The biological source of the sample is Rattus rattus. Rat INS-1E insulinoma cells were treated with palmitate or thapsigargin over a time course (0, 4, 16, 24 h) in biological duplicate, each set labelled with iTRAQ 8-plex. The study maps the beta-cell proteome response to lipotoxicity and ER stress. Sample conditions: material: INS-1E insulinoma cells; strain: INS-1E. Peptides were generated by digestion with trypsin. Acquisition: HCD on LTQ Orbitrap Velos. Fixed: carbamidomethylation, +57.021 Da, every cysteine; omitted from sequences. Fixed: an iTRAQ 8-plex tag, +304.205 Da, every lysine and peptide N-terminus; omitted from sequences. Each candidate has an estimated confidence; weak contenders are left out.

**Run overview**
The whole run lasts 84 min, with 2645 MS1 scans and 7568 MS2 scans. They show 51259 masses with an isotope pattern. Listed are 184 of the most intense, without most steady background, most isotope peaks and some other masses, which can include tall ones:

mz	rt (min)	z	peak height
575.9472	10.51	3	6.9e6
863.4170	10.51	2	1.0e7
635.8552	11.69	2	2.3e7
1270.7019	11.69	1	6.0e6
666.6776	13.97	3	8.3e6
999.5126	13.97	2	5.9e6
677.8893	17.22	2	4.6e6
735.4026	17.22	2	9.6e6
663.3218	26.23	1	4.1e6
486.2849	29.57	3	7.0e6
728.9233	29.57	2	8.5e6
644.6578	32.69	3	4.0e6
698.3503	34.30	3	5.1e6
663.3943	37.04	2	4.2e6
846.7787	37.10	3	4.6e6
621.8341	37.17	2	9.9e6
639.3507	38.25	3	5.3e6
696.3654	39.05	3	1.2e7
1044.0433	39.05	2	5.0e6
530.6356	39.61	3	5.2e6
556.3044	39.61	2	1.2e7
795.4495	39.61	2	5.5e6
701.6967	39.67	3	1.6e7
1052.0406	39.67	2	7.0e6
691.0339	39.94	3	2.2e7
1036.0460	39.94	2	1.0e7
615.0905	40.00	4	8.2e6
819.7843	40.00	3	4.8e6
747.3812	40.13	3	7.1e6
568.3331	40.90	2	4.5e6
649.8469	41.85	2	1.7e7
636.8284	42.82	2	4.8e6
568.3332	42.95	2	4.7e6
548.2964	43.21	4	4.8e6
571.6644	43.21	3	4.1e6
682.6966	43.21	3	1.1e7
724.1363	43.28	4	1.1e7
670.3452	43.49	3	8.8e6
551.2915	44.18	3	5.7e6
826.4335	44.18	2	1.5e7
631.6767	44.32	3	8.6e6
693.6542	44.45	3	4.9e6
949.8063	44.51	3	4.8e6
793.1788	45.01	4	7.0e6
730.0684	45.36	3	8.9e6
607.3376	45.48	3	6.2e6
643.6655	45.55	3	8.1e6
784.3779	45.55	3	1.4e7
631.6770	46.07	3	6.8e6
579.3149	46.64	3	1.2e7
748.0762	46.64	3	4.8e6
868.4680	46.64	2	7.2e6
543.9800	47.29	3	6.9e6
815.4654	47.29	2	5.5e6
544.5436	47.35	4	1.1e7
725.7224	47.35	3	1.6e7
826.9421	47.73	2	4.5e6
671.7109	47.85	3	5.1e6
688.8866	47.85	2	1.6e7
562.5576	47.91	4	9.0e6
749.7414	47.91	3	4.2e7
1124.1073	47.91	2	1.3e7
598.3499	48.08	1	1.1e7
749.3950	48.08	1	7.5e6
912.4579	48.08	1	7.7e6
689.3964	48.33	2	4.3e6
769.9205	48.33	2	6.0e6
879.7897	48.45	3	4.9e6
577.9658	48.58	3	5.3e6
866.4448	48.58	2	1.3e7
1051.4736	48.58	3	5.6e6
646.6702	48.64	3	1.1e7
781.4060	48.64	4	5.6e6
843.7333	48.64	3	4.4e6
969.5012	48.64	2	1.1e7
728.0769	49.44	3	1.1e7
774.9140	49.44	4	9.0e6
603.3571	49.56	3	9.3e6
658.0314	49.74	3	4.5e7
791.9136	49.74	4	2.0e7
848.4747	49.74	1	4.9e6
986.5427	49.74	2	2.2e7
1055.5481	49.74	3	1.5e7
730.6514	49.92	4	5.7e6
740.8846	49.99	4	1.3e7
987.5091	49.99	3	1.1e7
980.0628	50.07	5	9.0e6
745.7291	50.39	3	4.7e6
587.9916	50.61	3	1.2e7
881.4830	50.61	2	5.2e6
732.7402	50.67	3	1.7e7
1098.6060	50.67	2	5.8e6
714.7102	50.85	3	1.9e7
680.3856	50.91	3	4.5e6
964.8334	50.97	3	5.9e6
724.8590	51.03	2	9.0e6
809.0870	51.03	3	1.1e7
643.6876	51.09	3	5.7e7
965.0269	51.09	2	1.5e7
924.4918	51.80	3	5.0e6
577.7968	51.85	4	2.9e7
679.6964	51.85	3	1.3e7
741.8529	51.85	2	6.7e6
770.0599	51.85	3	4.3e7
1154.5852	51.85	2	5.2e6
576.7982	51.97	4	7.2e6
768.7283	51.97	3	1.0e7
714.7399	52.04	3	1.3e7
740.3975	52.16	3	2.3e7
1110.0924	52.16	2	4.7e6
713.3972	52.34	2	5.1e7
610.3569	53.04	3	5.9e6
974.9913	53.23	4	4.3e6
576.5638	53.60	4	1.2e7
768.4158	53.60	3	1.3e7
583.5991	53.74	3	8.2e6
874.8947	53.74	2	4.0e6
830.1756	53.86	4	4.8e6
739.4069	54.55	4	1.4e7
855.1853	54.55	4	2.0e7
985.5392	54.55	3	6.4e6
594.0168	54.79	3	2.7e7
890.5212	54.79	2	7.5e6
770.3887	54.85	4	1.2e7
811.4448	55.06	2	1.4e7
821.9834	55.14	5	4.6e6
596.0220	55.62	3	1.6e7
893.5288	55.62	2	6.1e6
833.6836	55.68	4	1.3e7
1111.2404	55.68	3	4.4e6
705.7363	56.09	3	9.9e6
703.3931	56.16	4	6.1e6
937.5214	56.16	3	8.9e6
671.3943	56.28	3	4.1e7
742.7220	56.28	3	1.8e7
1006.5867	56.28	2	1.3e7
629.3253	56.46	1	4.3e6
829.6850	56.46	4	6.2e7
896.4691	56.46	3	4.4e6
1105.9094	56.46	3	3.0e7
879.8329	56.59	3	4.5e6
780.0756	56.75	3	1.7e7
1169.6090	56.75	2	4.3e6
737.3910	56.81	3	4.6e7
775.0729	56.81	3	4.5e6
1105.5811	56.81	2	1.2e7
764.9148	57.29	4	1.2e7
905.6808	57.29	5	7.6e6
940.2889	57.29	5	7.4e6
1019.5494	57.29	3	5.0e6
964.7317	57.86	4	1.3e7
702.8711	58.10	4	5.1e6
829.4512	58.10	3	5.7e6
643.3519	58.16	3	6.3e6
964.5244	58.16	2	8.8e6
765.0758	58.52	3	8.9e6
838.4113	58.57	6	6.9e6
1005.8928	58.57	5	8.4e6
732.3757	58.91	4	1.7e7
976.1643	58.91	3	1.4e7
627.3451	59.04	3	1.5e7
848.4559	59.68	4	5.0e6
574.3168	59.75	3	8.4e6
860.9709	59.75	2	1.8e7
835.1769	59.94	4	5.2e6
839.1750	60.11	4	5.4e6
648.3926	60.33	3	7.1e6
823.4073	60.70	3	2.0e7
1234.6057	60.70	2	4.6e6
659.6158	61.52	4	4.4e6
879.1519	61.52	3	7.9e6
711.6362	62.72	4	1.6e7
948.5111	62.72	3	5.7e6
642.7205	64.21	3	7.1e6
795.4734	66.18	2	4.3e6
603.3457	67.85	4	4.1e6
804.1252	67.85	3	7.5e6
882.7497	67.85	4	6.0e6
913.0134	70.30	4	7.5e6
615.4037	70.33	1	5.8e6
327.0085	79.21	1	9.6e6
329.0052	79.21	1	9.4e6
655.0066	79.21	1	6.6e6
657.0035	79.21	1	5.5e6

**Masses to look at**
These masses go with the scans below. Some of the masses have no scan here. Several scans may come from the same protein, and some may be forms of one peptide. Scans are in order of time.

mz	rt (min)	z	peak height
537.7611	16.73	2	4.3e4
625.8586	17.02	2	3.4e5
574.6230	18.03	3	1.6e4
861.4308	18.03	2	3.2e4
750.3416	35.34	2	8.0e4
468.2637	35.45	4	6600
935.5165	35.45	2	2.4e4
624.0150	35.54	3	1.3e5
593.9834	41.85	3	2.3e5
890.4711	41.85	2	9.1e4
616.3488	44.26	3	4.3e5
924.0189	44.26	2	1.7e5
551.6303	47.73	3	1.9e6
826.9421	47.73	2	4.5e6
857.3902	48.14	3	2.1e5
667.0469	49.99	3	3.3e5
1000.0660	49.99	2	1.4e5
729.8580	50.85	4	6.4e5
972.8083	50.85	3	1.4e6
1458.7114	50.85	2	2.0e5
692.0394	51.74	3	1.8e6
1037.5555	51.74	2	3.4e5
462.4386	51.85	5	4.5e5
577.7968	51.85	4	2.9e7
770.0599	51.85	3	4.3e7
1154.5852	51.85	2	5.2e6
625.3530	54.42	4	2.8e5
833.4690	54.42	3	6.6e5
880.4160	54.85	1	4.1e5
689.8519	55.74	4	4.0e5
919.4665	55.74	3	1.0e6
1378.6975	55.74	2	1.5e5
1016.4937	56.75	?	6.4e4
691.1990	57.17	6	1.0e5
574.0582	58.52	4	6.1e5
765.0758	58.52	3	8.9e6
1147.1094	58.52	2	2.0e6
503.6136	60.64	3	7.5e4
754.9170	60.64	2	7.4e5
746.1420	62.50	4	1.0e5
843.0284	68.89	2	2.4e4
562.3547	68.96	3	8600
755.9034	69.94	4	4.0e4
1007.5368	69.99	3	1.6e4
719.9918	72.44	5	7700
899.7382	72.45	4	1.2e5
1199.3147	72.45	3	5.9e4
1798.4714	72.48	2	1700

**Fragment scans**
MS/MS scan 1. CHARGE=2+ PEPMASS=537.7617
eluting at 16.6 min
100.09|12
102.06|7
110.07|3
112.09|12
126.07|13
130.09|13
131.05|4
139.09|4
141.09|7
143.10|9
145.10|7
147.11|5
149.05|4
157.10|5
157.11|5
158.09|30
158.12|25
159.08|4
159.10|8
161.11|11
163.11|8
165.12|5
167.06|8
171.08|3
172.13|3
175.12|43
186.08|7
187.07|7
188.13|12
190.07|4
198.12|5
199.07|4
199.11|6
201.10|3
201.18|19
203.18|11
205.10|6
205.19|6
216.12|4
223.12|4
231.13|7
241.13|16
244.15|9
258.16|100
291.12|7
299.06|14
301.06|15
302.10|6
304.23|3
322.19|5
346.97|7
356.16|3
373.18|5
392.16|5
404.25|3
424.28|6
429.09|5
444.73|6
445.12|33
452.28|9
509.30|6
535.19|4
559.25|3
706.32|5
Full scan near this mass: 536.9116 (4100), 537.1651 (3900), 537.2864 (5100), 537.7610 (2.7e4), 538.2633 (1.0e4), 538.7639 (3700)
Marked peaks: nothing assigned
Possible identities: none found

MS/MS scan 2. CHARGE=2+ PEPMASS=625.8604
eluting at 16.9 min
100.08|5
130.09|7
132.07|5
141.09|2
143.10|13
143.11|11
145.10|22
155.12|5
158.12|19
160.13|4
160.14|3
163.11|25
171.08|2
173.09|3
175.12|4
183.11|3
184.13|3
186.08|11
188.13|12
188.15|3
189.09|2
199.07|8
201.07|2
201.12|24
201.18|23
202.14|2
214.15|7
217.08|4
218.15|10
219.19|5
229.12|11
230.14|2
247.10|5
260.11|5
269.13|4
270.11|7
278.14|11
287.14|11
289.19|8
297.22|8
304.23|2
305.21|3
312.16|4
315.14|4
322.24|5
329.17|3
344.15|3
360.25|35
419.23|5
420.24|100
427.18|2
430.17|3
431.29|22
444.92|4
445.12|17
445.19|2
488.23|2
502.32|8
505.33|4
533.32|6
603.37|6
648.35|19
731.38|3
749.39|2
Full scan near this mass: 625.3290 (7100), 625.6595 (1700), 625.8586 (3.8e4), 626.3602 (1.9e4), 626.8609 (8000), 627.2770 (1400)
Marked peaks: nothing assigned
Possible identities: unknown

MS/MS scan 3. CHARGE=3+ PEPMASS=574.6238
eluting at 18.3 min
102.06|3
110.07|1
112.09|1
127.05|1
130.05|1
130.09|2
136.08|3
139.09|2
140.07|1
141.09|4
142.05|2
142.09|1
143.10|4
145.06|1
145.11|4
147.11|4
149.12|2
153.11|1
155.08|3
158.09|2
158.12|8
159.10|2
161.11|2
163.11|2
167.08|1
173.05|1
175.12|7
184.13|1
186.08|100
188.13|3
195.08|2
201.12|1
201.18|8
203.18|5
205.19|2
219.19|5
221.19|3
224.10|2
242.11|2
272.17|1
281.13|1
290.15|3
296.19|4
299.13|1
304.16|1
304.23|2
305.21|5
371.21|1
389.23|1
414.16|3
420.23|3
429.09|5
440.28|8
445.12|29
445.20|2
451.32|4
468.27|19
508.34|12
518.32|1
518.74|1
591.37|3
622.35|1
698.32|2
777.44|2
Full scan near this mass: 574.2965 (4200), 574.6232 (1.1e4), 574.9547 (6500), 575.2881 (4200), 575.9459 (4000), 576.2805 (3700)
Marked peaks:
- 102.06: imm E
- 136.08: imm Y
- 305.21: tag ion
- 440.28: a1
- 451.32: y1
- 468.27: b1
- 508.34: y2
- 591.37: y3-CH4SO
- 622.35: b3
- 777.44: y5-CH4SO
Possible identities:
1. YPGSGDGEM[+15.9949]GK, 0.90
Source protein: GDP-mannose 4,6 dehydratase (Gmds, F7FFK9, Rattus norvegicus)

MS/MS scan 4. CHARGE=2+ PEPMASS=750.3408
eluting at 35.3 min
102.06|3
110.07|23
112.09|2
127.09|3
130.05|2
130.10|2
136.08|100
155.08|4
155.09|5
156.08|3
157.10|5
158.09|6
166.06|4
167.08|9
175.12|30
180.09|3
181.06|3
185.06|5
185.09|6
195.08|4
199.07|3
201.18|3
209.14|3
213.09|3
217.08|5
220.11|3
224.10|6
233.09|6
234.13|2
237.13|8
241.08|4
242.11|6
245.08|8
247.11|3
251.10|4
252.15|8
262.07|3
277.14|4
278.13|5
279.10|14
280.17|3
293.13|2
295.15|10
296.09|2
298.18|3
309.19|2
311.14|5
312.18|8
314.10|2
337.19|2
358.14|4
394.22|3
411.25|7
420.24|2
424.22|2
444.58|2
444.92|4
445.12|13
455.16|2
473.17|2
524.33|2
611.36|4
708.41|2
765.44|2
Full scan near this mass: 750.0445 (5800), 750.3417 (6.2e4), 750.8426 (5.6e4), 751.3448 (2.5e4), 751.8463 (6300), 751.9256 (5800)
Marked peaks: nothing assigned
Possible identities: unidentified

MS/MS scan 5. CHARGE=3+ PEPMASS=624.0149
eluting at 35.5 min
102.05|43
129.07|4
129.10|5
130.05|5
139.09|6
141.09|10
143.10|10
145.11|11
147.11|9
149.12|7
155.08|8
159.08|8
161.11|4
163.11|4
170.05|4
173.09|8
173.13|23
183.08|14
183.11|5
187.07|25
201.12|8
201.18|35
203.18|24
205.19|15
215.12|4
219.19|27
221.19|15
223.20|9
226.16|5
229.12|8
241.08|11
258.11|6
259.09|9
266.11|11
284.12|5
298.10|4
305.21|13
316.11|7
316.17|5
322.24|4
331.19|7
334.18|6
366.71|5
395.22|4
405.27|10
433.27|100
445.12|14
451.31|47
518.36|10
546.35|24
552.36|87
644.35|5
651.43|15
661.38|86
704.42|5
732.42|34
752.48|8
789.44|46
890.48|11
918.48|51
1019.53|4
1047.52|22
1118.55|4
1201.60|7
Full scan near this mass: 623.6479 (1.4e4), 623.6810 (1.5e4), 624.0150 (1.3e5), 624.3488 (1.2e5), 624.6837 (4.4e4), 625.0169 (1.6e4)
Marked peaks:
- 102.05: imm E
- 129.07: int. AG
- 155.08: int. AT-H2O
- 159.08: int. DA-CO
- 173.09: int. AT
- 173.13: int. TV-CO
- 183.11: int. TV-H2O
- 187.07: int. DA
- 201.12: int. TV
- 229.12: int. LD
- 241.08: int. EE-H2O
- 258.11: int. AGE
- 259.09: int. EE
- 298.10: int. GEE-H2O
- 305.21: tag ion
- 316.11: int. GEE
- 405.27: a1
- 433.27: b1
- 451.31: y1
- 518.36: a2
- 546.35: b2
- 552.36: y2
- 644.35: b3-NH3
- 651.43: y3
- 661.38: b3
- 704.42: a4
- 732.42: b4
- 752.48: y4
- 789.44: b5
- 890.48: a6
- 918.48: b6
- 1019.53: a7
- 1047.52: b7
- 1118.55: b8
- 1201.60: b9-H2O
Possible identities:
1. QLDAGEEATVTK, 0.99
Source protein: procollagen-proline 4-dioxygenase (P4ha2, A0A8I6ASK1, Rattus norvegicus)

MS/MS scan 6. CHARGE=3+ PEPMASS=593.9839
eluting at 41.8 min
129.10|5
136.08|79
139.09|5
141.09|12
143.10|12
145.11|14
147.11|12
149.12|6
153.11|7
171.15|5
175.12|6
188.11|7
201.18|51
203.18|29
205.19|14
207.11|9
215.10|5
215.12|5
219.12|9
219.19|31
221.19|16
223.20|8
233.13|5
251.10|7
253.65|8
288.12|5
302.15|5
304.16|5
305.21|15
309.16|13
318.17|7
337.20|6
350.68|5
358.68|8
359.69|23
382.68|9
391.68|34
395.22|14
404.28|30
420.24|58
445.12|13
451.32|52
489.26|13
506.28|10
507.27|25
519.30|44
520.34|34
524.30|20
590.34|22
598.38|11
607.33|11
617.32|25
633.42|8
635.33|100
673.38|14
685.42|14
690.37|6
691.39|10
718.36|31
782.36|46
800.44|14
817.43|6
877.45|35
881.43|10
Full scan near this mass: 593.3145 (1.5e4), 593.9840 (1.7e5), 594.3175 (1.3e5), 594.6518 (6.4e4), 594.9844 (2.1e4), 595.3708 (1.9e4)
Marked peaks:
- 305.21: tag ion
- 420.24: b1
- 451.32: y1
- 489.26: b2-H2O
- 507.27: b2
- 598.38: y2
- 607.33: a3
- 617.32: b3-H2O
- 635.33: b3
- 685.42: y3
- 718.36: b4-CH4SO
- 782.36: b4
- 800.44: y4
- 817.43: b5-CH4SO
- 881.43: b5
Possible identities:
1. DSQM[+15.9949]VVDSFK, 0.99
Source protein: Formin-binding protein 1-like (Fnbp1l, Q2HWF0, Rattus norvegicus)

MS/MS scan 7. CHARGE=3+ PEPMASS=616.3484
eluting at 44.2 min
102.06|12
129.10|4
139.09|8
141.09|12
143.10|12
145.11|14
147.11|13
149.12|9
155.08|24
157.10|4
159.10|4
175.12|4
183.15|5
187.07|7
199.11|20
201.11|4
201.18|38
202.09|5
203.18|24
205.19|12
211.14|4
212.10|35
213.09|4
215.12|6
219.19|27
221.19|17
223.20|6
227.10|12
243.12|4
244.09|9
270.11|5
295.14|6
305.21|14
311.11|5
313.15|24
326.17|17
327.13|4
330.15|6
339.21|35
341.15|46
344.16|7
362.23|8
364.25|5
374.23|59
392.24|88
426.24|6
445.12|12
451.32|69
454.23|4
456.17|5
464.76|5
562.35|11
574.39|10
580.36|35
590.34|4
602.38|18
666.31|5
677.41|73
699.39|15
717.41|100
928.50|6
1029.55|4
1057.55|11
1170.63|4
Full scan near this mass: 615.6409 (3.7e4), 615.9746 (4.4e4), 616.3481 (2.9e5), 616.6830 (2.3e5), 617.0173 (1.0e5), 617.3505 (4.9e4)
Marked peaks:
- 102.06: imm E
- 155.08: int. PG
- 183.15: int. PL-CO
- 187.07: int. GE
- 199.11: int. PE-CO
- 211.14: int. PL
- 212.10: int. PGG
- 213.09: int. DP
- 227.10: int. PE
- 244.09: int. GGE
- 270.11: int. DPG
- 305.21: tag ion
- 326.17: int. PLD
- 327.13: int. DPGG
- 339.21: y3^2
- 341.15: int. PGGE
- 364.25: a1
- 392.24: b1
- 451.32: y1
- 454.23: int. PGGEL
- 562.35: y2-H2O
- 574.39: a3
- 580.36: y2
- 602.38: b3
- 677.41: y3
- 699.39: b4-H2O
- 717.41: b4
- 928.50: b7
- 1029.55: a8
- 1057.55: b8
- 1170.63: b9
Possible identities:
1. SPLDPGGELPEK, 0.99
Source protein: Calmodulin-regulated spectrin-associated protein 1 (Camsap1, D3Z8E6, Rattus norvegicus)

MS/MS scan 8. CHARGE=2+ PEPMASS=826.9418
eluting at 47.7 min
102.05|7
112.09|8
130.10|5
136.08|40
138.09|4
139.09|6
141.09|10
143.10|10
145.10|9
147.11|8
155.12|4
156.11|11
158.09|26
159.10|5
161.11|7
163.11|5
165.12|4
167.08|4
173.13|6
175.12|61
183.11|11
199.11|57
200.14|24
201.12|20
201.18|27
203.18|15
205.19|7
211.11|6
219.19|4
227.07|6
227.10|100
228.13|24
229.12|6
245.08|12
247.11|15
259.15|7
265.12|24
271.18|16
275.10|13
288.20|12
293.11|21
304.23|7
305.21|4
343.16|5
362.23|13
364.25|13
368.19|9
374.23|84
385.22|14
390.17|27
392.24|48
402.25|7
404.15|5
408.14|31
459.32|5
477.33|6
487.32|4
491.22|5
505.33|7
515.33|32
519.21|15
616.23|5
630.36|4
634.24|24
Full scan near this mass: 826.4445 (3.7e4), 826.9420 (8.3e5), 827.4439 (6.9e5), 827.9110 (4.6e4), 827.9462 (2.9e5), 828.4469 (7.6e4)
Marked peaks:
- 102.05: imm E
- 112.09: imm R-NH3
- 136.08: imm Y
- 158.09: y1-NH3
- 175.12: y1
- 271.18: y2-NH3
- 288.20: y2
- 305.21: tag ion
- 343.16: int. DIN
- 364.25: a1
- 385.22: y3-NH3
- 390.17: int. PEY
- 392.24: b1
- 402.25: y3
- 408.14: int. YED
- 477.33: a2
- 487.32: b2-H2O
- 505.33: b2
- 515.33: y4
- 519.21: int. PEYE
- 630.36: y5
- 634.24: int. PEYED
Possible identities:
1. SIPEYEDINLR, 0.99
Source protein: Holocarboxylase synthetase (Hlcs, D4AA38, Rattus norvegicus)

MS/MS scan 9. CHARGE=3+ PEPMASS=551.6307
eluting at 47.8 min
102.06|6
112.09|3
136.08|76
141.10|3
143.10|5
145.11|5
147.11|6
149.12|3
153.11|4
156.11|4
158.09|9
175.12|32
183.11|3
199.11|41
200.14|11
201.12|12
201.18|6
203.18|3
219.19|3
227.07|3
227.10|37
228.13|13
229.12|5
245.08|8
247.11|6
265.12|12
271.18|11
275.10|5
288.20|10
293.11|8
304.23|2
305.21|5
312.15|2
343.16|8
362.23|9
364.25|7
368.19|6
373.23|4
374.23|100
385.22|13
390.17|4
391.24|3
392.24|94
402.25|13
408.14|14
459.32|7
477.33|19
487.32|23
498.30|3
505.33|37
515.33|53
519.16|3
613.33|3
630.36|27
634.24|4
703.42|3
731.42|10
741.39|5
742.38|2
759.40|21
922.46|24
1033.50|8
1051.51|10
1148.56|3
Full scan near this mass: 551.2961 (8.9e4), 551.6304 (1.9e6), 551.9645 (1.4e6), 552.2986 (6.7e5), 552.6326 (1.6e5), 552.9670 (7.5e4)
Same neutral mass as scan 8, in a different charge state and at about the same time. The peaks in common include that scan's b1, b2, y1, y2, y3, y4 and y5.
Marked peaks:
- 102.06: imm E
- 112.09: imm R-NH3
- 136.08: imm Y
- 158.09: y1-NH3
- 175.12: y1
- 199.11: int. PE-CO
- 200.14: int. IN-CO
- 201.12: int. DI-CO
- 227.07: int. ED-H2O
- 227.10: int. PE
- 228.13: int. IN
- 229.12: int. DI
- 245.08: int. ED
- 265.12: int. EY-CO
- 271.18: y2-NH3
- 275.10: int. EY-H2O
- 288.20: y2
- 293.11: int. EY
- 305.21: tag ion
- 343.16: int. DIN
- 364.25: a1
- 385.22: y3-NH3
- 390.17: int. PEY
- 392.24: b1
- 402.25: y3
- 408.14: int. YED
- 477.33: a2
- 487.32: b2-H2O
- 498.30: y4-NH3
- 505.33: b2
- 515.33: y4
- 613.33: y5-NH3
- 630.36: y5
- 634.24: int. PEYED
- 703.42: a4
- 731.42: b4
- 741.39: y6-H2O
- 742.38: y6-H2O M+1
- 759.40: y6
- 922.46: y7
- 1033.50: y8-H2O
- 1051.51: y8
- 1148.56: y9
Possible identities:
1. SIPEYEDINLR, 0.99
Source protein: Holocarboxylase synthetase (Hlcs, D4AA38, Rattus norvegicus)

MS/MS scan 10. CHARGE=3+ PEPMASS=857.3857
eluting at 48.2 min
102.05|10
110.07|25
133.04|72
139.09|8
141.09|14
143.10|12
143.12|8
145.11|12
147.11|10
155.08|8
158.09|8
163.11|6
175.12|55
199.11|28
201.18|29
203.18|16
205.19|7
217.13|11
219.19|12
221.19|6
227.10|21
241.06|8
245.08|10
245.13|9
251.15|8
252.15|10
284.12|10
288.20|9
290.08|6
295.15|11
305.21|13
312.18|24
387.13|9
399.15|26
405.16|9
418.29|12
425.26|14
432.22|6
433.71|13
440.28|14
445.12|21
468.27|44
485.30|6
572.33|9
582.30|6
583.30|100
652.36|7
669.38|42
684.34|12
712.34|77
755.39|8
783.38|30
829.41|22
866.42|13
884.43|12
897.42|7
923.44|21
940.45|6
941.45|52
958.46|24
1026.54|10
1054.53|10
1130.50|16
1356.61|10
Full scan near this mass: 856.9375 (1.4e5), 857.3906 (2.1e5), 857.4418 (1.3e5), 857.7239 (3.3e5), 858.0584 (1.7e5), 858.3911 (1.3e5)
Marked peaks:
- 102.05: imm E
- 110.07: imm H
- 133.04: imm C(cam)
- 158.09: y1-NH3
- 175.12: y1
- 199.11: int. PE-CO
- 217.13: int. PF-CO
- 227.10: int. PE
- 245.08: int. DE
- 245.13: int. PF
- 251.15: int. LH
- 284.12: int. PEG
- 290.08: int. EC
- 295.15: y2-NH3
- 305.21: tag ion
- 312.18: y2
- 387.13: int. CPE
- 399.15: int. PEGD
- 405.16: int. CPF
- 425.26: y3
- 440.28: a1
- 468.27: b1
- 572.33: y4
- 583.30: b2
- 652.36: y5-NH3
- 669.38: y5
- 684.34: a3
- 712.34: b3
- 755.39: a4
- 783.38: b4
- 829.41: y6
- 866.42: b5-H2O
- 884.43: b5
- 923.44: b6-H2O
- 940.45: y7-H2O
- 941.45: b6
- 958.46: y7
- 1026.54: a7
- 1054.53: b7
- 1130.50: y9
- 1356.61: y11
Possible identities:
1. YDEATGLCPEGDECPFLHR, 0.99
Source protein: Unk zinc finger (Unk, D3ZV40, Rattus norvegicus)

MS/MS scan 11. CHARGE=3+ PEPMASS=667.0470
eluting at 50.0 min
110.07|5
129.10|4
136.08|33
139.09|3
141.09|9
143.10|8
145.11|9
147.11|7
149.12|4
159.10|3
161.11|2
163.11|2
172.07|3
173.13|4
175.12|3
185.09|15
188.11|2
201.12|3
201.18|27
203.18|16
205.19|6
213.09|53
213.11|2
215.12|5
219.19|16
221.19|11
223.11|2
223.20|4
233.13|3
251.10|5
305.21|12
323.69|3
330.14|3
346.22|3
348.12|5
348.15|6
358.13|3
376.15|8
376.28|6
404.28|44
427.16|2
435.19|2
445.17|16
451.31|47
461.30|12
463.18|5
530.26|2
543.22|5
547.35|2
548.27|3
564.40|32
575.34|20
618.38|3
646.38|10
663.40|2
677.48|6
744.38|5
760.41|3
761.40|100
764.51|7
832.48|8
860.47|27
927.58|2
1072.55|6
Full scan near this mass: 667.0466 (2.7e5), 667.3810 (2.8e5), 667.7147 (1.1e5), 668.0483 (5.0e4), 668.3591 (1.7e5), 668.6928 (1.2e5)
Marked peaks:
- 136.08: imm Y
- 172.07: int. GN
- 173.13: int. SL-CO
- 185.09: int. PD-CO
- 201.12: int. SL
- 213.09: int. PD
- 223.11: int. YS-CO
- 251.10: int. YS
- 305.21: tag ion
- 358.13: int. GNAD
- 376.15: int. PDY
- 376.28: a1
- 404.28: b1
- 451.31: y1
- 461.30: b2
- 463.18: int. PDYS
- 547.35: a3
- 564.40: y2
- 575.34: b3
- 618.38: a4
- 646.38: b4
- 677.48: y3
- 744.38: b5-NH3
- 761.40: b5
- 764.51: y4
- 832.48: a6
- 860.47: b6
- 927.58: y5
- 1072.55: b8
Possible identities:
1. VGNADVPDYSLLK, 0.99
Source protein: Host cell factor 2 (Hcfc2, Q5RKG2, Rattus norvegicus)

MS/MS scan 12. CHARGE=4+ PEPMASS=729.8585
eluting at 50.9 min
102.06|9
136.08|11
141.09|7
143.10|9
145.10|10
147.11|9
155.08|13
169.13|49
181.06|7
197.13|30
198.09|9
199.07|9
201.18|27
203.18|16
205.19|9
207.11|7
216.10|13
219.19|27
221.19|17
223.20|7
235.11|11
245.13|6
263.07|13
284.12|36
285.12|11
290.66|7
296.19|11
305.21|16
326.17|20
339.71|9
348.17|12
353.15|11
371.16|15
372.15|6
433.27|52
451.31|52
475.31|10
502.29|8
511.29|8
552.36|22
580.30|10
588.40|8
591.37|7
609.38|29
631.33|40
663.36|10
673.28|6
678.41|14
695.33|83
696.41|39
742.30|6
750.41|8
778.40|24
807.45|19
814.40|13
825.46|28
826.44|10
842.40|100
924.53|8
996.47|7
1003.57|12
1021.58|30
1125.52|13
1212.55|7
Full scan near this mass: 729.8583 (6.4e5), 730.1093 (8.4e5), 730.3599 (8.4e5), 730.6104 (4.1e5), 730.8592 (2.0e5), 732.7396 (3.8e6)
Marked peaks:
- 102.06: imm E
- 155.08: int. PG
- 169.13: int. PV-CO
- 197.13: int. PV
- 198.09: int. SQ-H2O
- 207.11: int. SF-CO
- 216.10: int. SQ
- 235.11: int. SF
- 245.13: int. FP
- 263.07: int. M[+15.9949]D
- 284.12: int. PGE
- 296.19: y3-H2O^2
- 305.21: tag ion
- 326.17: int. PVE
- 339.71: y4-H2O^2
- 371.16: int. PGES
- 372.15: int. PGES M+1
- 433.27: b1
- 451.31: y1
- 502.29: y7-H2O^2
- 511.29: y7^2
- 552.36: y2
- 580.30: b2
- 591.37: y3-H2O
- 609.38: y3
- 631.33: b3-CH4SO
- 678.41: y4-H2O
- 695.33: b3
- 696.41: y4
- 778.40: b4-CH4SO
- 807.45: y5-H2O
- 814.40: a4
- 825.46: y5
- 842.40: b4
- 924.53: y6
- 996.47: b6
- 1003.57: y7-H2O
- 1021.58: y7
- 1125.52: b7
- 1212.55: b8
Possible identities:
1. QM[+15.9949]DFPGESSSQSFFPVESGTK, 0.99
Source protein: Zinc finger protein 638 (Zfp638, A0ABK0LYF2, Rattus norvegicus)

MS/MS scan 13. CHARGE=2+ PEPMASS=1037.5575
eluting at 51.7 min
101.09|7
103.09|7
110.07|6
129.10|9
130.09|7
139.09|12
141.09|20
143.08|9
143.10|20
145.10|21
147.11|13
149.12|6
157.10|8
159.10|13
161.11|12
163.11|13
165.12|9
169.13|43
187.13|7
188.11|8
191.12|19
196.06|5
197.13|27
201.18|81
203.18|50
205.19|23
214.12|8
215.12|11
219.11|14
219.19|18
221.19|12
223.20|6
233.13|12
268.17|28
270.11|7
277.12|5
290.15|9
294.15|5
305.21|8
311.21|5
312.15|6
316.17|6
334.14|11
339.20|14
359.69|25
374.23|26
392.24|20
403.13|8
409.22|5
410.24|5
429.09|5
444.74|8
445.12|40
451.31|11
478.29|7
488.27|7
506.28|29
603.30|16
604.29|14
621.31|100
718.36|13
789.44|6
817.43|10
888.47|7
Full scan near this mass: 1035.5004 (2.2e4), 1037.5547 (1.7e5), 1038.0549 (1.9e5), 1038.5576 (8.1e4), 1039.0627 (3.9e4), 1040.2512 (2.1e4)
Marked peaks:
- 214.12: int. AAA
- 268.17: int. PVA
- 290.15: int. AAF
- 305.21: tag ion
- 312.15: int. DPV
- 334.14: int. FAD
- 339.20: int. PVAA
- 392.24: b1
- 410.24: int. PVAAA
- 451.31: y1
- 478.29: a2
- 488.27: b2-H2O
- 506.28: b2
- 603.30: b3-H2O
- 604.29: b3-NH3
- 621.31: b3
- 718.36: b4
- 789.44: a5
- 817.43: b5
- 888.47: b6
Possible identities:
1. SNDPVAAAFADM[+15.9949]LK, 0.99
Source protein: Tropomodulin 3 (Tmod3, F7F0R0, Rattus norvegicus)

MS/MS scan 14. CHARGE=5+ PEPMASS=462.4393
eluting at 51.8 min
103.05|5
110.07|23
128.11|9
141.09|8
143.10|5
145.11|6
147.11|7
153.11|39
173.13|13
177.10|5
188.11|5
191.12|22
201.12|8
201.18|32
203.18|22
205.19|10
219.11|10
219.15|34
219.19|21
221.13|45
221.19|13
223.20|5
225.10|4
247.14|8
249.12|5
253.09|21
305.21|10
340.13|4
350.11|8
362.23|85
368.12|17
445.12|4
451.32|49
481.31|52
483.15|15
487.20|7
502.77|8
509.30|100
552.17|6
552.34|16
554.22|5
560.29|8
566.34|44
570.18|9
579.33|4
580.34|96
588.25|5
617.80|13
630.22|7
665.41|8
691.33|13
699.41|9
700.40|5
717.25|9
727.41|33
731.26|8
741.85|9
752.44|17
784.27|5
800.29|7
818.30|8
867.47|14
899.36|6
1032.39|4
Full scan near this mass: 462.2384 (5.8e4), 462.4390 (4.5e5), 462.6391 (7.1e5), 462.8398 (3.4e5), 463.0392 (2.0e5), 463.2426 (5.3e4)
Marked peaks:
- 110.07: imm H
- 173.13: int. VT-CO
- 191.12: int. FA-CO
- 201.12: int. VT
- 219.11: int. FA
- 219.15: int. FV-CO
- 221.13: int. TF-CO
- 225.10: int. DH-CO
- 247.14: int. FV
- 249.12: int. TF
- 253.09: int. DH
- 305.21: tag ion
- 340.13: int. HDS
- 362.23: b1
- 368.12: int. DDH
- 451.32: y1
- 481.31: a2
- 483.15: int. DDHD
- 502.77: y6^2
- 509.30: b2
- 552.34: a3
- 560.29: y7^2
- 566.34: y2
- 580.34: b3
- 617.80: y8^2
- 665.41: y3
- 691.33: y9^2
- 699.41: a4
- 727.41: b4
- 741.85: y10^2
- 752.44: y4
- 867.47: y5
Possible identities:
1. GFAFVTFDDHDSVDK, 0.99
Source protein: Heterogeneous nuclear ribonucleoprotein A1 (Hnrnpa1, P04256, Rattus norvegicus)

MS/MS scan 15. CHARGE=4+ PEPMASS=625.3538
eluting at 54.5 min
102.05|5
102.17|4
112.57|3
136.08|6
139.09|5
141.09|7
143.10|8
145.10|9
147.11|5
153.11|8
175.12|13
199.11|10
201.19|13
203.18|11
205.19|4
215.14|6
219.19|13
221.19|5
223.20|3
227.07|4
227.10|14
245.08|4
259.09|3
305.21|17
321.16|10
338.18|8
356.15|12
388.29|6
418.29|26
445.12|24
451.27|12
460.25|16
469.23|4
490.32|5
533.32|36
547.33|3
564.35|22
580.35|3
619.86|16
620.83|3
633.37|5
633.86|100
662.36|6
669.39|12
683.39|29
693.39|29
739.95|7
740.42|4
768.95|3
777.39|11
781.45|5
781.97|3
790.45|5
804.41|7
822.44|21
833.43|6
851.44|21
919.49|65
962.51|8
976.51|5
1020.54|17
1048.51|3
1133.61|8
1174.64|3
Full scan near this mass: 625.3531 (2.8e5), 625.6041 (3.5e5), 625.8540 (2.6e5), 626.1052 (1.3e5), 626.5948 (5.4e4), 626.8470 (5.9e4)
Marked peaks:
- 102.05: imm E
- 136.08: imm Y
- 175.12: y1
- 199.11: int. TP
- 215.14: int. LT
- 227.07: int. DE-H2O
- 227.10: int. PE
- 245.08: int. DE
- 259.09: int. EE
- 305.21: tag ion
- 321.16: y2-NH3
- 338.18: y2
- 356.15: int. PEE
- 418.29: b1
- 460.25: y7^2
- 469.23: int. PEEL
- 490.32: int. GK
- 533.32: b2
- 547.33: y4-NH3
- 564.35: y4
- 633.86: b6^2
- 662.36: b3
- 683.39: b7^2
- 693.39: y5
- 739.95: b8^2
- 777.39: b4
- 781.45: b9-H2O^2
- 790.45: b9^2
- 822.44: y6
- 919.49: y7
- 1020.54: y8
- 1133.61: y9
Possible identities:
1. LDEDGKVLTPEELLYR, 0.99
Source protein: Small G protein signaling modulator 3 (Sgsm3, Q6P6R7, Rattus norvegicus)

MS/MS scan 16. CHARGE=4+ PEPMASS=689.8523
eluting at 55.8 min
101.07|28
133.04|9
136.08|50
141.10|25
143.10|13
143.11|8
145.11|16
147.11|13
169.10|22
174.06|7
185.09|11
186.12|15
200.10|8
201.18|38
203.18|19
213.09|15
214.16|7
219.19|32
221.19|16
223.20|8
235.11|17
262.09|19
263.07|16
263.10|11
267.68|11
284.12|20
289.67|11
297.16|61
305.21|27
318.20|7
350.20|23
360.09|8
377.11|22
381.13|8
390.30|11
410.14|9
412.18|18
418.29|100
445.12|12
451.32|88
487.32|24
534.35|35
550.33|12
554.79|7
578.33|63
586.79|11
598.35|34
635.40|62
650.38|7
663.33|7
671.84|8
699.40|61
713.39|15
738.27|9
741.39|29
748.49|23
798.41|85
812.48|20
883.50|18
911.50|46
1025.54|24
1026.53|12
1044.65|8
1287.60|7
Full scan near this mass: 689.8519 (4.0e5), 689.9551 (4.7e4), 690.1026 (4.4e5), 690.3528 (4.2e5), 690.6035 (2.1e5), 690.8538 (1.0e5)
Marked peaks:
- 101.07: imm Q
- 133.04: imm C(cam)
- 136.08: imm Y
- 141.10: int. PA-CO
- 169.10: int. PA
- 185.09: int. DP-CO
- 200.10: int. AQ
- 213.09: int. DP
- 235.11: int. DF-CO
- 262.09: int. NM[+15.9949]
- 263.07: int. M[+15.9949]D
- 263.10: int. DF
- 284.12: int. DPA
- 297.16: int. PAQ
- 305.21: tag ion
- 318.20: y3-CH4SO^2
- 350.20: y3^2
- 377.11: int. NM[+15.9949]D
- 381.13: int. CYG
- 390.30: a1
- 410.14: int. M[+15.9949]DF
- 412.18: int. DPAQ
- 418.29: b1
- 451.32: y1
- 534.35: y2-CH4SO
- 550.33: a2
- 578.33: b2
- 598.35: y2
- 635.40: y3-CH4SO
- 699.40: y3
- 713.39: a3
- 741.39: b3
- 748.49: y4-CH4SO
- 798.41: b4
- 812.48: y4
- 883.50: a5
- 911.50: b5
- 1025.54: b6
- 1026.53: b6 M+1
- 1044.65: y7-CH4SO
- 1287.60: b8
Possible identities:
1. LCYGLNM[+15.9949]DFVDPAQITM[+15.9949]K, 0.99
Source protein: Ribonucleoside-diphosphate reductase (Rrm1, A0A8I5Y915, Rattus norvegicus)

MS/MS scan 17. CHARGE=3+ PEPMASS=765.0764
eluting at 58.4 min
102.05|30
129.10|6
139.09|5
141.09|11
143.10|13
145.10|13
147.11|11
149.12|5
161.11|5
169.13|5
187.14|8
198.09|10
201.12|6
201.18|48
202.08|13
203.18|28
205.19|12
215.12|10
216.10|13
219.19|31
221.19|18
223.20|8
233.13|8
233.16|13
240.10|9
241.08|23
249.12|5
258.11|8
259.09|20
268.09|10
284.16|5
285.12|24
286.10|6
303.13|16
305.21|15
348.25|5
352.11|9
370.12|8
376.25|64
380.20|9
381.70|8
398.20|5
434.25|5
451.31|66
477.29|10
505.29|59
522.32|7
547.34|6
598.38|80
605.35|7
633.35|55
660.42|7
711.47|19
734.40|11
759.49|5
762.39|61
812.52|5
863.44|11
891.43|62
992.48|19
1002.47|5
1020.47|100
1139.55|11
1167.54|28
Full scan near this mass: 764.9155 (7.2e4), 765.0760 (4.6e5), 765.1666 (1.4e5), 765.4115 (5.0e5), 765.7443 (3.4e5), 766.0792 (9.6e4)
Marked peaks:
- 102.05: imm E
- 198.09: int. NT-H2O
- 201.12: int. IS
- 202.08: int. SN
- 216.10: int. NT
- 240.10: int. EQ-H2O
- 241.08: int. EE-H2O
- 258.11: int. EQ
- 259.09: int. EE
- 285.12: int. SNT-H2O
- 303.13: int. SNT
- 305.21: tag ion
- 348.25: a1
- 376.25: b1
- 451.31: y1
- 477.29: a2
- 505.29: b2
- 598.38: y2
- 605.35: a3
- 633.35: b3
- 711.47: y3
- 734.40: a4
- 762.39: b4
- 812.52: y4
- 863.44: a5
- 891.43: b5
- 992.48: a6
- 1002.47: b6-H2O
- 1020.47: b6
- 1139.55: a7
- 1167.54: b7
Possible identities:
1. AEQEEEFISNTLFK, 0.99
Source protein: Coiled-coil domain containing 6 (Ccdc6, D4AEK9, Rattus norvegicus)

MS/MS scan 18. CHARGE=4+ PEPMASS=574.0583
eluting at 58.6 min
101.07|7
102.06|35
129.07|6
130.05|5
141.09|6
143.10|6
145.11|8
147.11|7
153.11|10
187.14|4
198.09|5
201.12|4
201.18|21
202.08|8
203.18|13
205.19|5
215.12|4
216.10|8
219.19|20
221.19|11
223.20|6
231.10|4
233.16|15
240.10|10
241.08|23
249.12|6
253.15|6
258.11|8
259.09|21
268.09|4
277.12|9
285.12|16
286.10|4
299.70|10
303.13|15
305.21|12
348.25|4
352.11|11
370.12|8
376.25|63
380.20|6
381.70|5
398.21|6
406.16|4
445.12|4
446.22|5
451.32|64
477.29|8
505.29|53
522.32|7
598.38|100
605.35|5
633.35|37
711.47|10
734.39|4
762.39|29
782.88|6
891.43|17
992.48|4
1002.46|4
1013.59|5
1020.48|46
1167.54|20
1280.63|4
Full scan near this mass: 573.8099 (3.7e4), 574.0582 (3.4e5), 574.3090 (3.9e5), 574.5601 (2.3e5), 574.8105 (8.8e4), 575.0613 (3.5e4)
The same neutral mass as scan 17, in a different charge state and at about the same time. The peaks in common include scan 17's b3, b4, b5, b6, b7, y1, y2 and y3.
Marked peaks:
- 101.07: imm Q
- 102.06: imm E
- 198.09: int. NT-H2O
- 201.12: int. IS
- 202.08: int. SN
- 216.10: int. NT
- 231.10: int. EE-CO
- 240.10: int. EQ-H2O
- 241.08: int. EE-H2O
- 249.12: int. EF-CO
- 258.11: int. EQ
- 259.09: int. EE
- 277.12: int. EF
- 285.12: int. SNT-H2O
- 299.70: y2^2
- 303.13: int. SNT
- 305.21: tag ion
- 348.25: a1
- 376.25: b1
- 406.16: int. EEF
- 451.32: y1
- 477.29: a2
- 505.29: b2
- 598.38: y2
- 605.35: a3
- 633.35: b3
- 711.47: y3
- 734.39: a4
- 762.39: b4
- 891.43: b5
- 992.48: a6
- 1002.46: b6-H2O
- 1013.59: y6
- 1020.48: b6
- 1167.54: b7
- 1280.63: b8
Possible identities:
1. AEQEEEFISNTLFK, 0.99
Source protein: Coiled-coil domain containing 6 (Ccdc6, D4AEK9, Rattus norvegicus)

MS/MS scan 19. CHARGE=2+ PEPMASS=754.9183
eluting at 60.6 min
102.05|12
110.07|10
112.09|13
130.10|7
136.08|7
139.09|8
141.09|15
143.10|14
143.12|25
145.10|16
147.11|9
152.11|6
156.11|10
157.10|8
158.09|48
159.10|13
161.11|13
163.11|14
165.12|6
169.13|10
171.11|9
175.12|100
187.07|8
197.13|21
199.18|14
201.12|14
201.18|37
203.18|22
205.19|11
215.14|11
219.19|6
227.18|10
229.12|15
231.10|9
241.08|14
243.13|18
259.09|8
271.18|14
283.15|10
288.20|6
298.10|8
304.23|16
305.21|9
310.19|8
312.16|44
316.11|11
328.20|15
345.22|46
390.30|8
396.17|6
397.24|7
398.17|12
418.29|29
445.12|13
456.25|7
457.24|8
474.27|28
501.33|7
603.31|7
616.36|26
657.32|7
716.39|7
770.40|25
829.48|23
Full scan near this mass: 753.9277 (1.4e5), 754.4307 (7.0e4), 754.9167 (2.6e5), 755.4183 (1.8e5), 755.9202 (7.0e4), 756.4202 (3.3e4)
Marked peaks:
- 102.05: imm E
- 112.09: imm R-NH3
- 158.09: y1-NH3
- 175.12: y1
- 271.18: y2-NH3
- 288.20: y2
- 298.10: int. EEG-H2O
- 305.21: tag ion
- 316.11: int. EEG
- 328.20: y3-NH3
- 345.22: y3
- 390.30: a1
- 418.29: b1
- 456.25: y4-H2O
- 457.24: y4-NH3
- 474.27: y4
- 501.33: b2-CH4SO
- 603.31: y5
- 616.36: b3-CH4SO
- 716.39: y6
- 829.48: y7
Possible identities:
1. LM[+15.9949]DLLEEGLR, 0.99
Source protein: Arginine--tRNA ligase, cytoplasmic (Rars1, P40329, Rattus norvegicus)

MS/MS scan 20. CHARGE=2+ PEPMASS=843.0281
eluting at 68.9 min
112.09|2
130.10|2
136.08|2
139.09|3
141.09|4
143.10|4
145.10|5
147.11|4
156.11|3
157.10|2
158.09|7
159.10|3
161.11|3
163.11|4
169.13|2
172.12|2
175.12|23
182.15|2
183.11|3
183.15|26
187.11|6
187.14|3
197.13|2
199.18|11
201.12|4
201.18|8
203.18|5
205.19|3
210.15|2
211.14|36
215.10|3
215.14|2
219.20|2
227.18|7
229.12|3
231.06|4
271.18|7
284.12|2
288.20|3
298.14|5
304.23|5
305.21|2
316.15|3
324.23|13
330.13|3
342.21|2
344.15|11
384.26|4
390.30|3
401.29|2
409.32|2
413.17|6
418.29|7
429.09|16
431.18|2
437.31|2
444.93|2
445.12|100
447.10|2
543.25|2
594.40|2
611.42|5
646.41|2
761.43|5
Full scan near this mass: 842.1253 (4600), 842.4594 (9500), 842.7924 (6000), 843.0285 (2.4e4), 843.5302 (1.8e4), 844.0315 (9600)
Marked peaks:
- 112.09: imm R-NH3
- 158.09: y1-NH3
- 175.12: y1
- 271.18: y2-NH3
- 288.20: y2
- 305.21: tag ion
- 384.26: y3-NH3
- 390.30: a1
- 401.29: y3
- 418.29: b1
- 594.40: y5-NH3
- 611.42: y5
- 646.41: b3
- 761.43: b4
Possible identities:
1. ILDDVTIPLLLR, 0.99
Source protein: ubiquitinyl hydrolase 1 (Usp35, F1M8S4, Rattus norvegicus)

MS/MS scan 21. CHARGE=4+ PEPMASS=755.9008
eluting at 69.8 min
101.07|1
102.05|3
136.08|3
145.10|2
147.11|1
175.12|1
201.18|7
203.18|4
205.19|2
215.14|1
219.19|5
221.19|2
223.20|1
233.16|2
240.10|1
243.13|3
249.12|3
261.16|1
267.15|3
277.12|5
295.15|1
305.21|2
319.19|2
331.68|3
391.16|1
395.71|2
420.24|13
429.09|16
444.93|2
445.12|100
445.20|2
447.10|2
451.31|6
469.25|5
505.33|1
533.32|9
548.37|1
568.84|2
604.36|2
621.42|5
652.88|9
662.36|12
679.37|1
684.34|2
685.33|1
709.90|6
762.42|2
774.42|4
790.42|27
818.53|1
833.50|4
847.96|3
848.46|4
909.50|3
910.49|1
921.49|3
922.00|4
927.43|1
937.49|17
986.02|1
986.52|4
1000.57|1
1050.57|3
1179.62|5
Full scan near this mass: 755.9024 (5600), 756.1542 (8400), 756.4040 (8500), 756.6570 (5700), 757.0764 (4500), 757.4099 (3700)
Marked peaks:
- 101.07: imm Q
- 102.05: imm E
- 305.21: tag ion
- 391.16: int. FEN
- 420.24: b1
- 451.31: y1
- 505.33: a2
- 533.32: b2
- 568.84: y7^2
- 604.36: y8^2
- 621.42: y3
- 652.88: y9^2
- 662.36: b3
- 684.34: int. PAFRPD
- 709.90: y10^2
- 762.42: a4
- 774.42: y11^2
- 790.42: b4
- 833.50: y5
- 847.96: y12^2
- 848.46: y12^2 M+1
- 909.50: a5
- 910.49: a5 M+1
- 921.49: y13^2
- 922.00: y13^2 M+1
- 937.49: b5
- 986.02: y14^2
- 1050.57: b6
- 1179.62: b7
Possible identities:
1. DIEQFIEFFENPAFRPDGLK, 0.99
Source protein: Elongator complex protein 3 (Elp3, D4ACM1, Rattus norvegicus)

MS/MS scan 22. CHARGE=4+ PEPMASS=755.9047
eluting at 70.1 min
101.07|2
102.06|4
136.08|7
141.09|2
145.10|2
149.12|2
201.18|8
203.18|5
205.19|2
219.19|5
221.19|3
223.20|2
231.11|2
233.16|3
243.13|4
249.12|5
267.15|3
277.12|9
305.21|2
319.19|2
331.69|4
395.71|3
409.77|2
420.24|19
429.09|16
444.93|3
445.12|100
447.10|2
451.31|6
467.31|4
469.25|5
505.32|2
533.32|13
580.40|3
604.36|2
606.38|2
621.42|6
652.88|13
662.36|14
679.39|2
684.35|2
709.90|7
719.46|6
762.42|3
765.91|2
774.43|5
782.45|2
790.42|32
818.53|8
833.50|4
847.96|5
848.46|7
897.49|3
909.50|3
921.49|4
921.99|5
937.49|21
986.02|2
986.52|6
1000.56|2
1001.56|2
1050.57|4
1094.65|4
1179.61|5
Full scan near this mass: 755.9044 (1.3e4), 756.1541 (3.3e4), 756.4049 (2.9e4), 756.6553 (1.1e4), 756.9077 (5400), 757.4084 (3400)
The same precursor as scan 21 and at about the same time. Recurring here: scan 21's y5, y8^2, y9^2, y10^2, y11^2, y12^2, y13^2 and y14^2.
Marked peaks:
- 101.07: imm Q
- 102.06: imm E
- 305.21: tag ion
- 420.24: b1
- 451.31: y1
- 505.32: a2
- 533.32: b2
- 604.36: y8^2
- 621.42: y3
- 652.88: y9^2
- 662.36: b3
- 684.35: int. PAFRPD
- 709.90: y10^2
- 762.42: a4
- 765.91: y11-NH3^2
- 774.43: y11^2
- 790.42: b4
- 833.50: y5
- 847.96: y12^2
- 848.46: y12^2 M+1
- 909.50: a5
- 921.49: y13^2
- 921.99: y13^2 M+1
- 937.49: b5
- 986.02: y14^2
- 1050.57: b6
- 1179.61: b7
Possible identities:
1. DIEQFIEFFENPAFRPDGLK, 0.99
Source protein: Elongator complex protein 3 (Elp3, D4ACM1, Rattus norvegicus)

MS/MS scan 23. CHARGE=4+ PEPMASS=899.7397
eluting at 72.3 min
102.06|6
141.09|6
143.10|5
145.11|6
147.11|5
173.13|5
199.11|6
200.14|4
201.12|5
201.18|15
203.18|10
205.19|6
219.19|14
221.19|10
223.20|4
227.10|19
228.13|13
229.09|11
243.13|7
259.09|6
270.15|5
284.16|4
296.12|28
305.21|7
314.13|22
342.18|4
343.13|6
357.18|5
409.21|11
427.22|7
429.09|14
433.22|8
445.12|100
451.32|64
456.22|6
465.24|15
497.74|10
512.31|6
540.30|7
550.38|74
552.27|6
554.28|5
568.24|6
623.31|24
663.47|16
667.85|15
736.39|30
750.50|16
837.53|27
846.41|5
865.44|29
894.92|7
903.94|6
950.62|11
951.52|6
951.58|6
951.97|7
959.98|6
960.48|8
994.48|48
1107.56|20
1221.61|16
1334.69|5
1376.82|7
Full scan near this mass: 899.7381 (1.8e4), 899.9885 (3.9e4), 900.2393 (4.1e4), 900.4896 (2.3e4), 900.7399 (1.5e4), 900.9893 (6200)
Marked peaks:
- 102.06: imm E
- 173.13: int. IS-CO
- 199.11: int. PE-CO
- 200.14: int. LN-CO
- 201.12: int. IS
- 227.10: int. PE
- 228.13: int. LN
- 229.09: int. NN
- 243.13: int. LE
- 259.09: int. EE
- 296.12: int. PES-H2O
- 305.21: tag ion
- 314.13: int. PES
- 342.18: int. NNI
- 343.13: int. NNN
- 357.18: int. ELN
- 427.22: int. LPES
- 451.32: y1
- 456.22: int. NNNI
- 465.24: b1
- 540.30: int. PESLL
- 550.38: y2
- 552.27: b2
- 623.31: b3
- 663.47: y3
- 736.39: b4
- 750.50: y4
- 837.53: y5
- 865.44: b5
- 950.62: y6
- 994.48: b6
- 1107.56: b7
- 1221.61: b8
- 1334.69: b9
- 1376.82: y10
Possible identities:
1. CSALEELNLENNNISTLPESLLSSLVK, 0.99
Source protein: Leucine-rich repeat protein SHOC-2 (Shoc2, Q6AYI5, Rattus norvegicus)

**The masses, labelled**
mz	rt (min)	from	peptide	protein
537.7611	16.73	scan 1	unknown	-
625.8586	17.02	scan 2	unknown	-
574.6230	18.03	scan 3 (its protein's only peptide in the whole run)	YPGSGDGEM[+15.9949]GK	Gmds (rests on one peptide)
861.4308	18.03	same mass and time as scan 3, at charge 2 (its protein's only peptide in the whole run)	YPGSGDGEM[+15.9949]GK	Gmds (rests on one peptide)
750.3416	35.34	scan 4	unknown	-
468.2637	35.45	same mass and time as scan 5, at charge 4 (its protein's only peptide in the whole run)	QLDAGEEATVTK	P4ha2 (rests on one peptide)
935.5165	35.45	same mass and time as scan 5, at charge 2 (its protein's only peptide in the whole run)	QLDAGEEATVTK	P4ha2 (rests on one peptide)
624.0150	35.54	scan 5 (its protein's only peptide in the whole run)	QLDAGEEATVTK	P4ha2 (rests on one peptide)
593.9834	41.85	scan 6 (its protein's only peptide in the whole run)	DSQM[+15.9949]VVDSFK	Fnbp1l (rests on one peptide)
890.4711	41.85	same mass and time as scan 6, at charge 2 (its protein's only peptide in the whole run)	DSQM[+15.9949]VVDSFK	Fnbp1l (rests on one peptide)
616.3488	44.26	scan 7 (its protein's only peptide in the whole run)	SPLDPGGELPEK	Camsap1 (rests on one peptide)
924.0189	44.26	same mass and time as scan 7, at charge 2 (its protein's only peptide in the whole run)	SPLDPGGELPEK	Camsap1 (rests on one peptide)
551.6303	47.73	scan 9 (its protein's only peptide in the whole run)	SIPEYEDINLR	Hlcs (rests on one peptide)
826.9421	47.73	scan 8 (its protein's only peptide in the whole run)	SIPEYEDINLR	Hlcs (rests on one peptide)
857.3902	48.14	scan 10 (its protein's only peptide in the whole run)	YDEATGLCPEGDECPFLHR	Unk (rests on one peptide)
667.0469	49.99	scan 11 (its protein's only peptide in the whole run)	VGNADVPDYSLLK	Hcfc2 (rests on one peptide)
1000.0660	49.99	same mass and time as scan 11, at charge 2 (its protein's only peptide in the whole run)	VGNADVPDYSLLK	Hcfc2 (rests on one peptide)
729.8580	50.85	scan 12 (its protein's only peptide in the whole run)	QM[+15.9949]DFPGESSSQSFFPVESGTK	Zfp638 (rests on one peptide)
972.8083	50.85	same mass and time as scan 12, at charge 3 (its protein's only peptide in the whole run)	QM[+15.9949]DFPGESSSQSFFPVESGTK	Zfp638 (rests on one peptide)
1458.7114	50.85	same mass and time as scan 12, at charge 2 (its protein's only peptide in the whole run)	QM[+15.9949]DFPGESSSQSFFPVESGTK	Zfp638 (rests on one peptide)
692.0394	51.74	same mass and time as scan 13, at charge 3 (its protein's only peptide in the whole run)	SNDPVAAAFADM[+15.9949]LK	Tmod3 (rests on one peptide)
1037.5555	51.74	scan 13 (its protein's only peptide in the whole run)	SNDPVAAAFADM[+15.9949]LK	Tmod3 (rests on one peptide)
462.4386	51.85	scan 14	GFAFVTFDDHDSVDK	Hnrnpa1
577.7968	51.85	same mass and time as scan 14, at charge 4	GFAFVTFDDHDSVDK	Hnrnpa1
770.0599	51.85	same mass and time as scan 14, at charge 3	GFAFVTFDDHDSVDK	Hnrnpa1
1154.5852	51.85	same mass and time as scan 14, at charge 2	GFAFVTFDDHDSVDK	Hnrnpa1
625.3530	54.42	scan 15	LDEDGKVLTPEELLYR	Sgsm3
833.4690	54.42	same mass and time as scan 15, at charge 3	LDEDGKVLTPEELLYR	Sgsm3
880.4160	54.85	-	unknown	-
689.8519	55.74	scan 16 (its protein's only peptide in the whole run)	LCYGLNM[+15.9949]DFVDPAQITM[+15.9949]K	Rrm1 (rests on one peptide)
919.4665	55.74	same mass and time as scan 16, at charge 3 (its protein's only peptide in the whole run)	LCYGLNM[+15.9949]DFVDPAQITM[+15.9949]K	Rrm1 (rests on one peptide)
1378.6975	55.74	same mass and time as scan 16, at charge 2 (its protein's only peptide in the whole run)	LCYGLNM[+15.9949]DFVDPAQITM[+15.9949]K	Rrm1 (rests on one peptide)
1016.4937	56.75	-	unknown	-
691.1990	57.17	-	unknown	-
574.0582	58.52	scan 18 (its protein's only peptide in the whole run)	AEQEEEFISNTLFK	Ccdc6 (rests on one peptide)
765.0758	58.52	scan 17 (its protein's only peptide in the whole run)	AEQEEEFISNTLFK	Ccdc6 (rests on one peptide)
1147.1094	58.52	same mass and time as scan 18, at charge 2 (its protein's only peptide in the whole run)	AEQEEEFISNTLFK	Ccdc6 (rests on one peptide)
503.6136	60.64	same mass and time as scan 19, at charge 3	LM[+15.9949]DLLEEGLR	Rars1
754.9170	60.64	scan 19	LM[+15.9949]DLLEEGLR	Rars1
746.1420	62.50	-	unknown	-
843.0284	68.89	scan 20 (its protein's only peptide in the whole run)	ILDDVTIPLLLR	Usp35 (rests on one peptide)
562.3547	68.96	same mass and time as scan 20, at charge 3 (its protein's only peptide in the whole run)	ILDDVTIPLLLR	Usp35 (rests on one peptide)
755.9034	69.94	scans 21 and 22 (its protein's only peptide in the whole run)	DIEQFIEFFENPAFRPDGLK	Elp3 (rests on one peptide)
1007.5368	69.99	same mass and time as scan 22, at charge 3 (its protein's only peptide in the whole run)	DIEQFIEFFENPAFRPDGLK	Elp3 (rests on one peptide)
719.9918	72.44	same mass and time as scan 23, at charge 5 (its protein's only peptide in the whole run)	CSALEELNLENNNISTLPESLLSSLVK	Shoc2 (rests on one peptide)
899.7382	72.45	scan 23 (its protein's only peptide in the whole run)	CSALEELNLENNNISTLPESLLSSLVK	Shoc2 (rests on one peptide)
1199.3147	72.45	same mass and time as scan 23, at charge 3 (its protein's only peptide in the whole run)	CSALEELNLENNNISTLPESLLSSLVK	Shoc2 (rests on one peptide)
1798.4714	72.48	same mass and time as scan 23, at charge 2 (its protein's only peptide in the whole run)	CSALEELNLENNNISTLPESLLSSLVK	Shoc2 (rests on one peptide)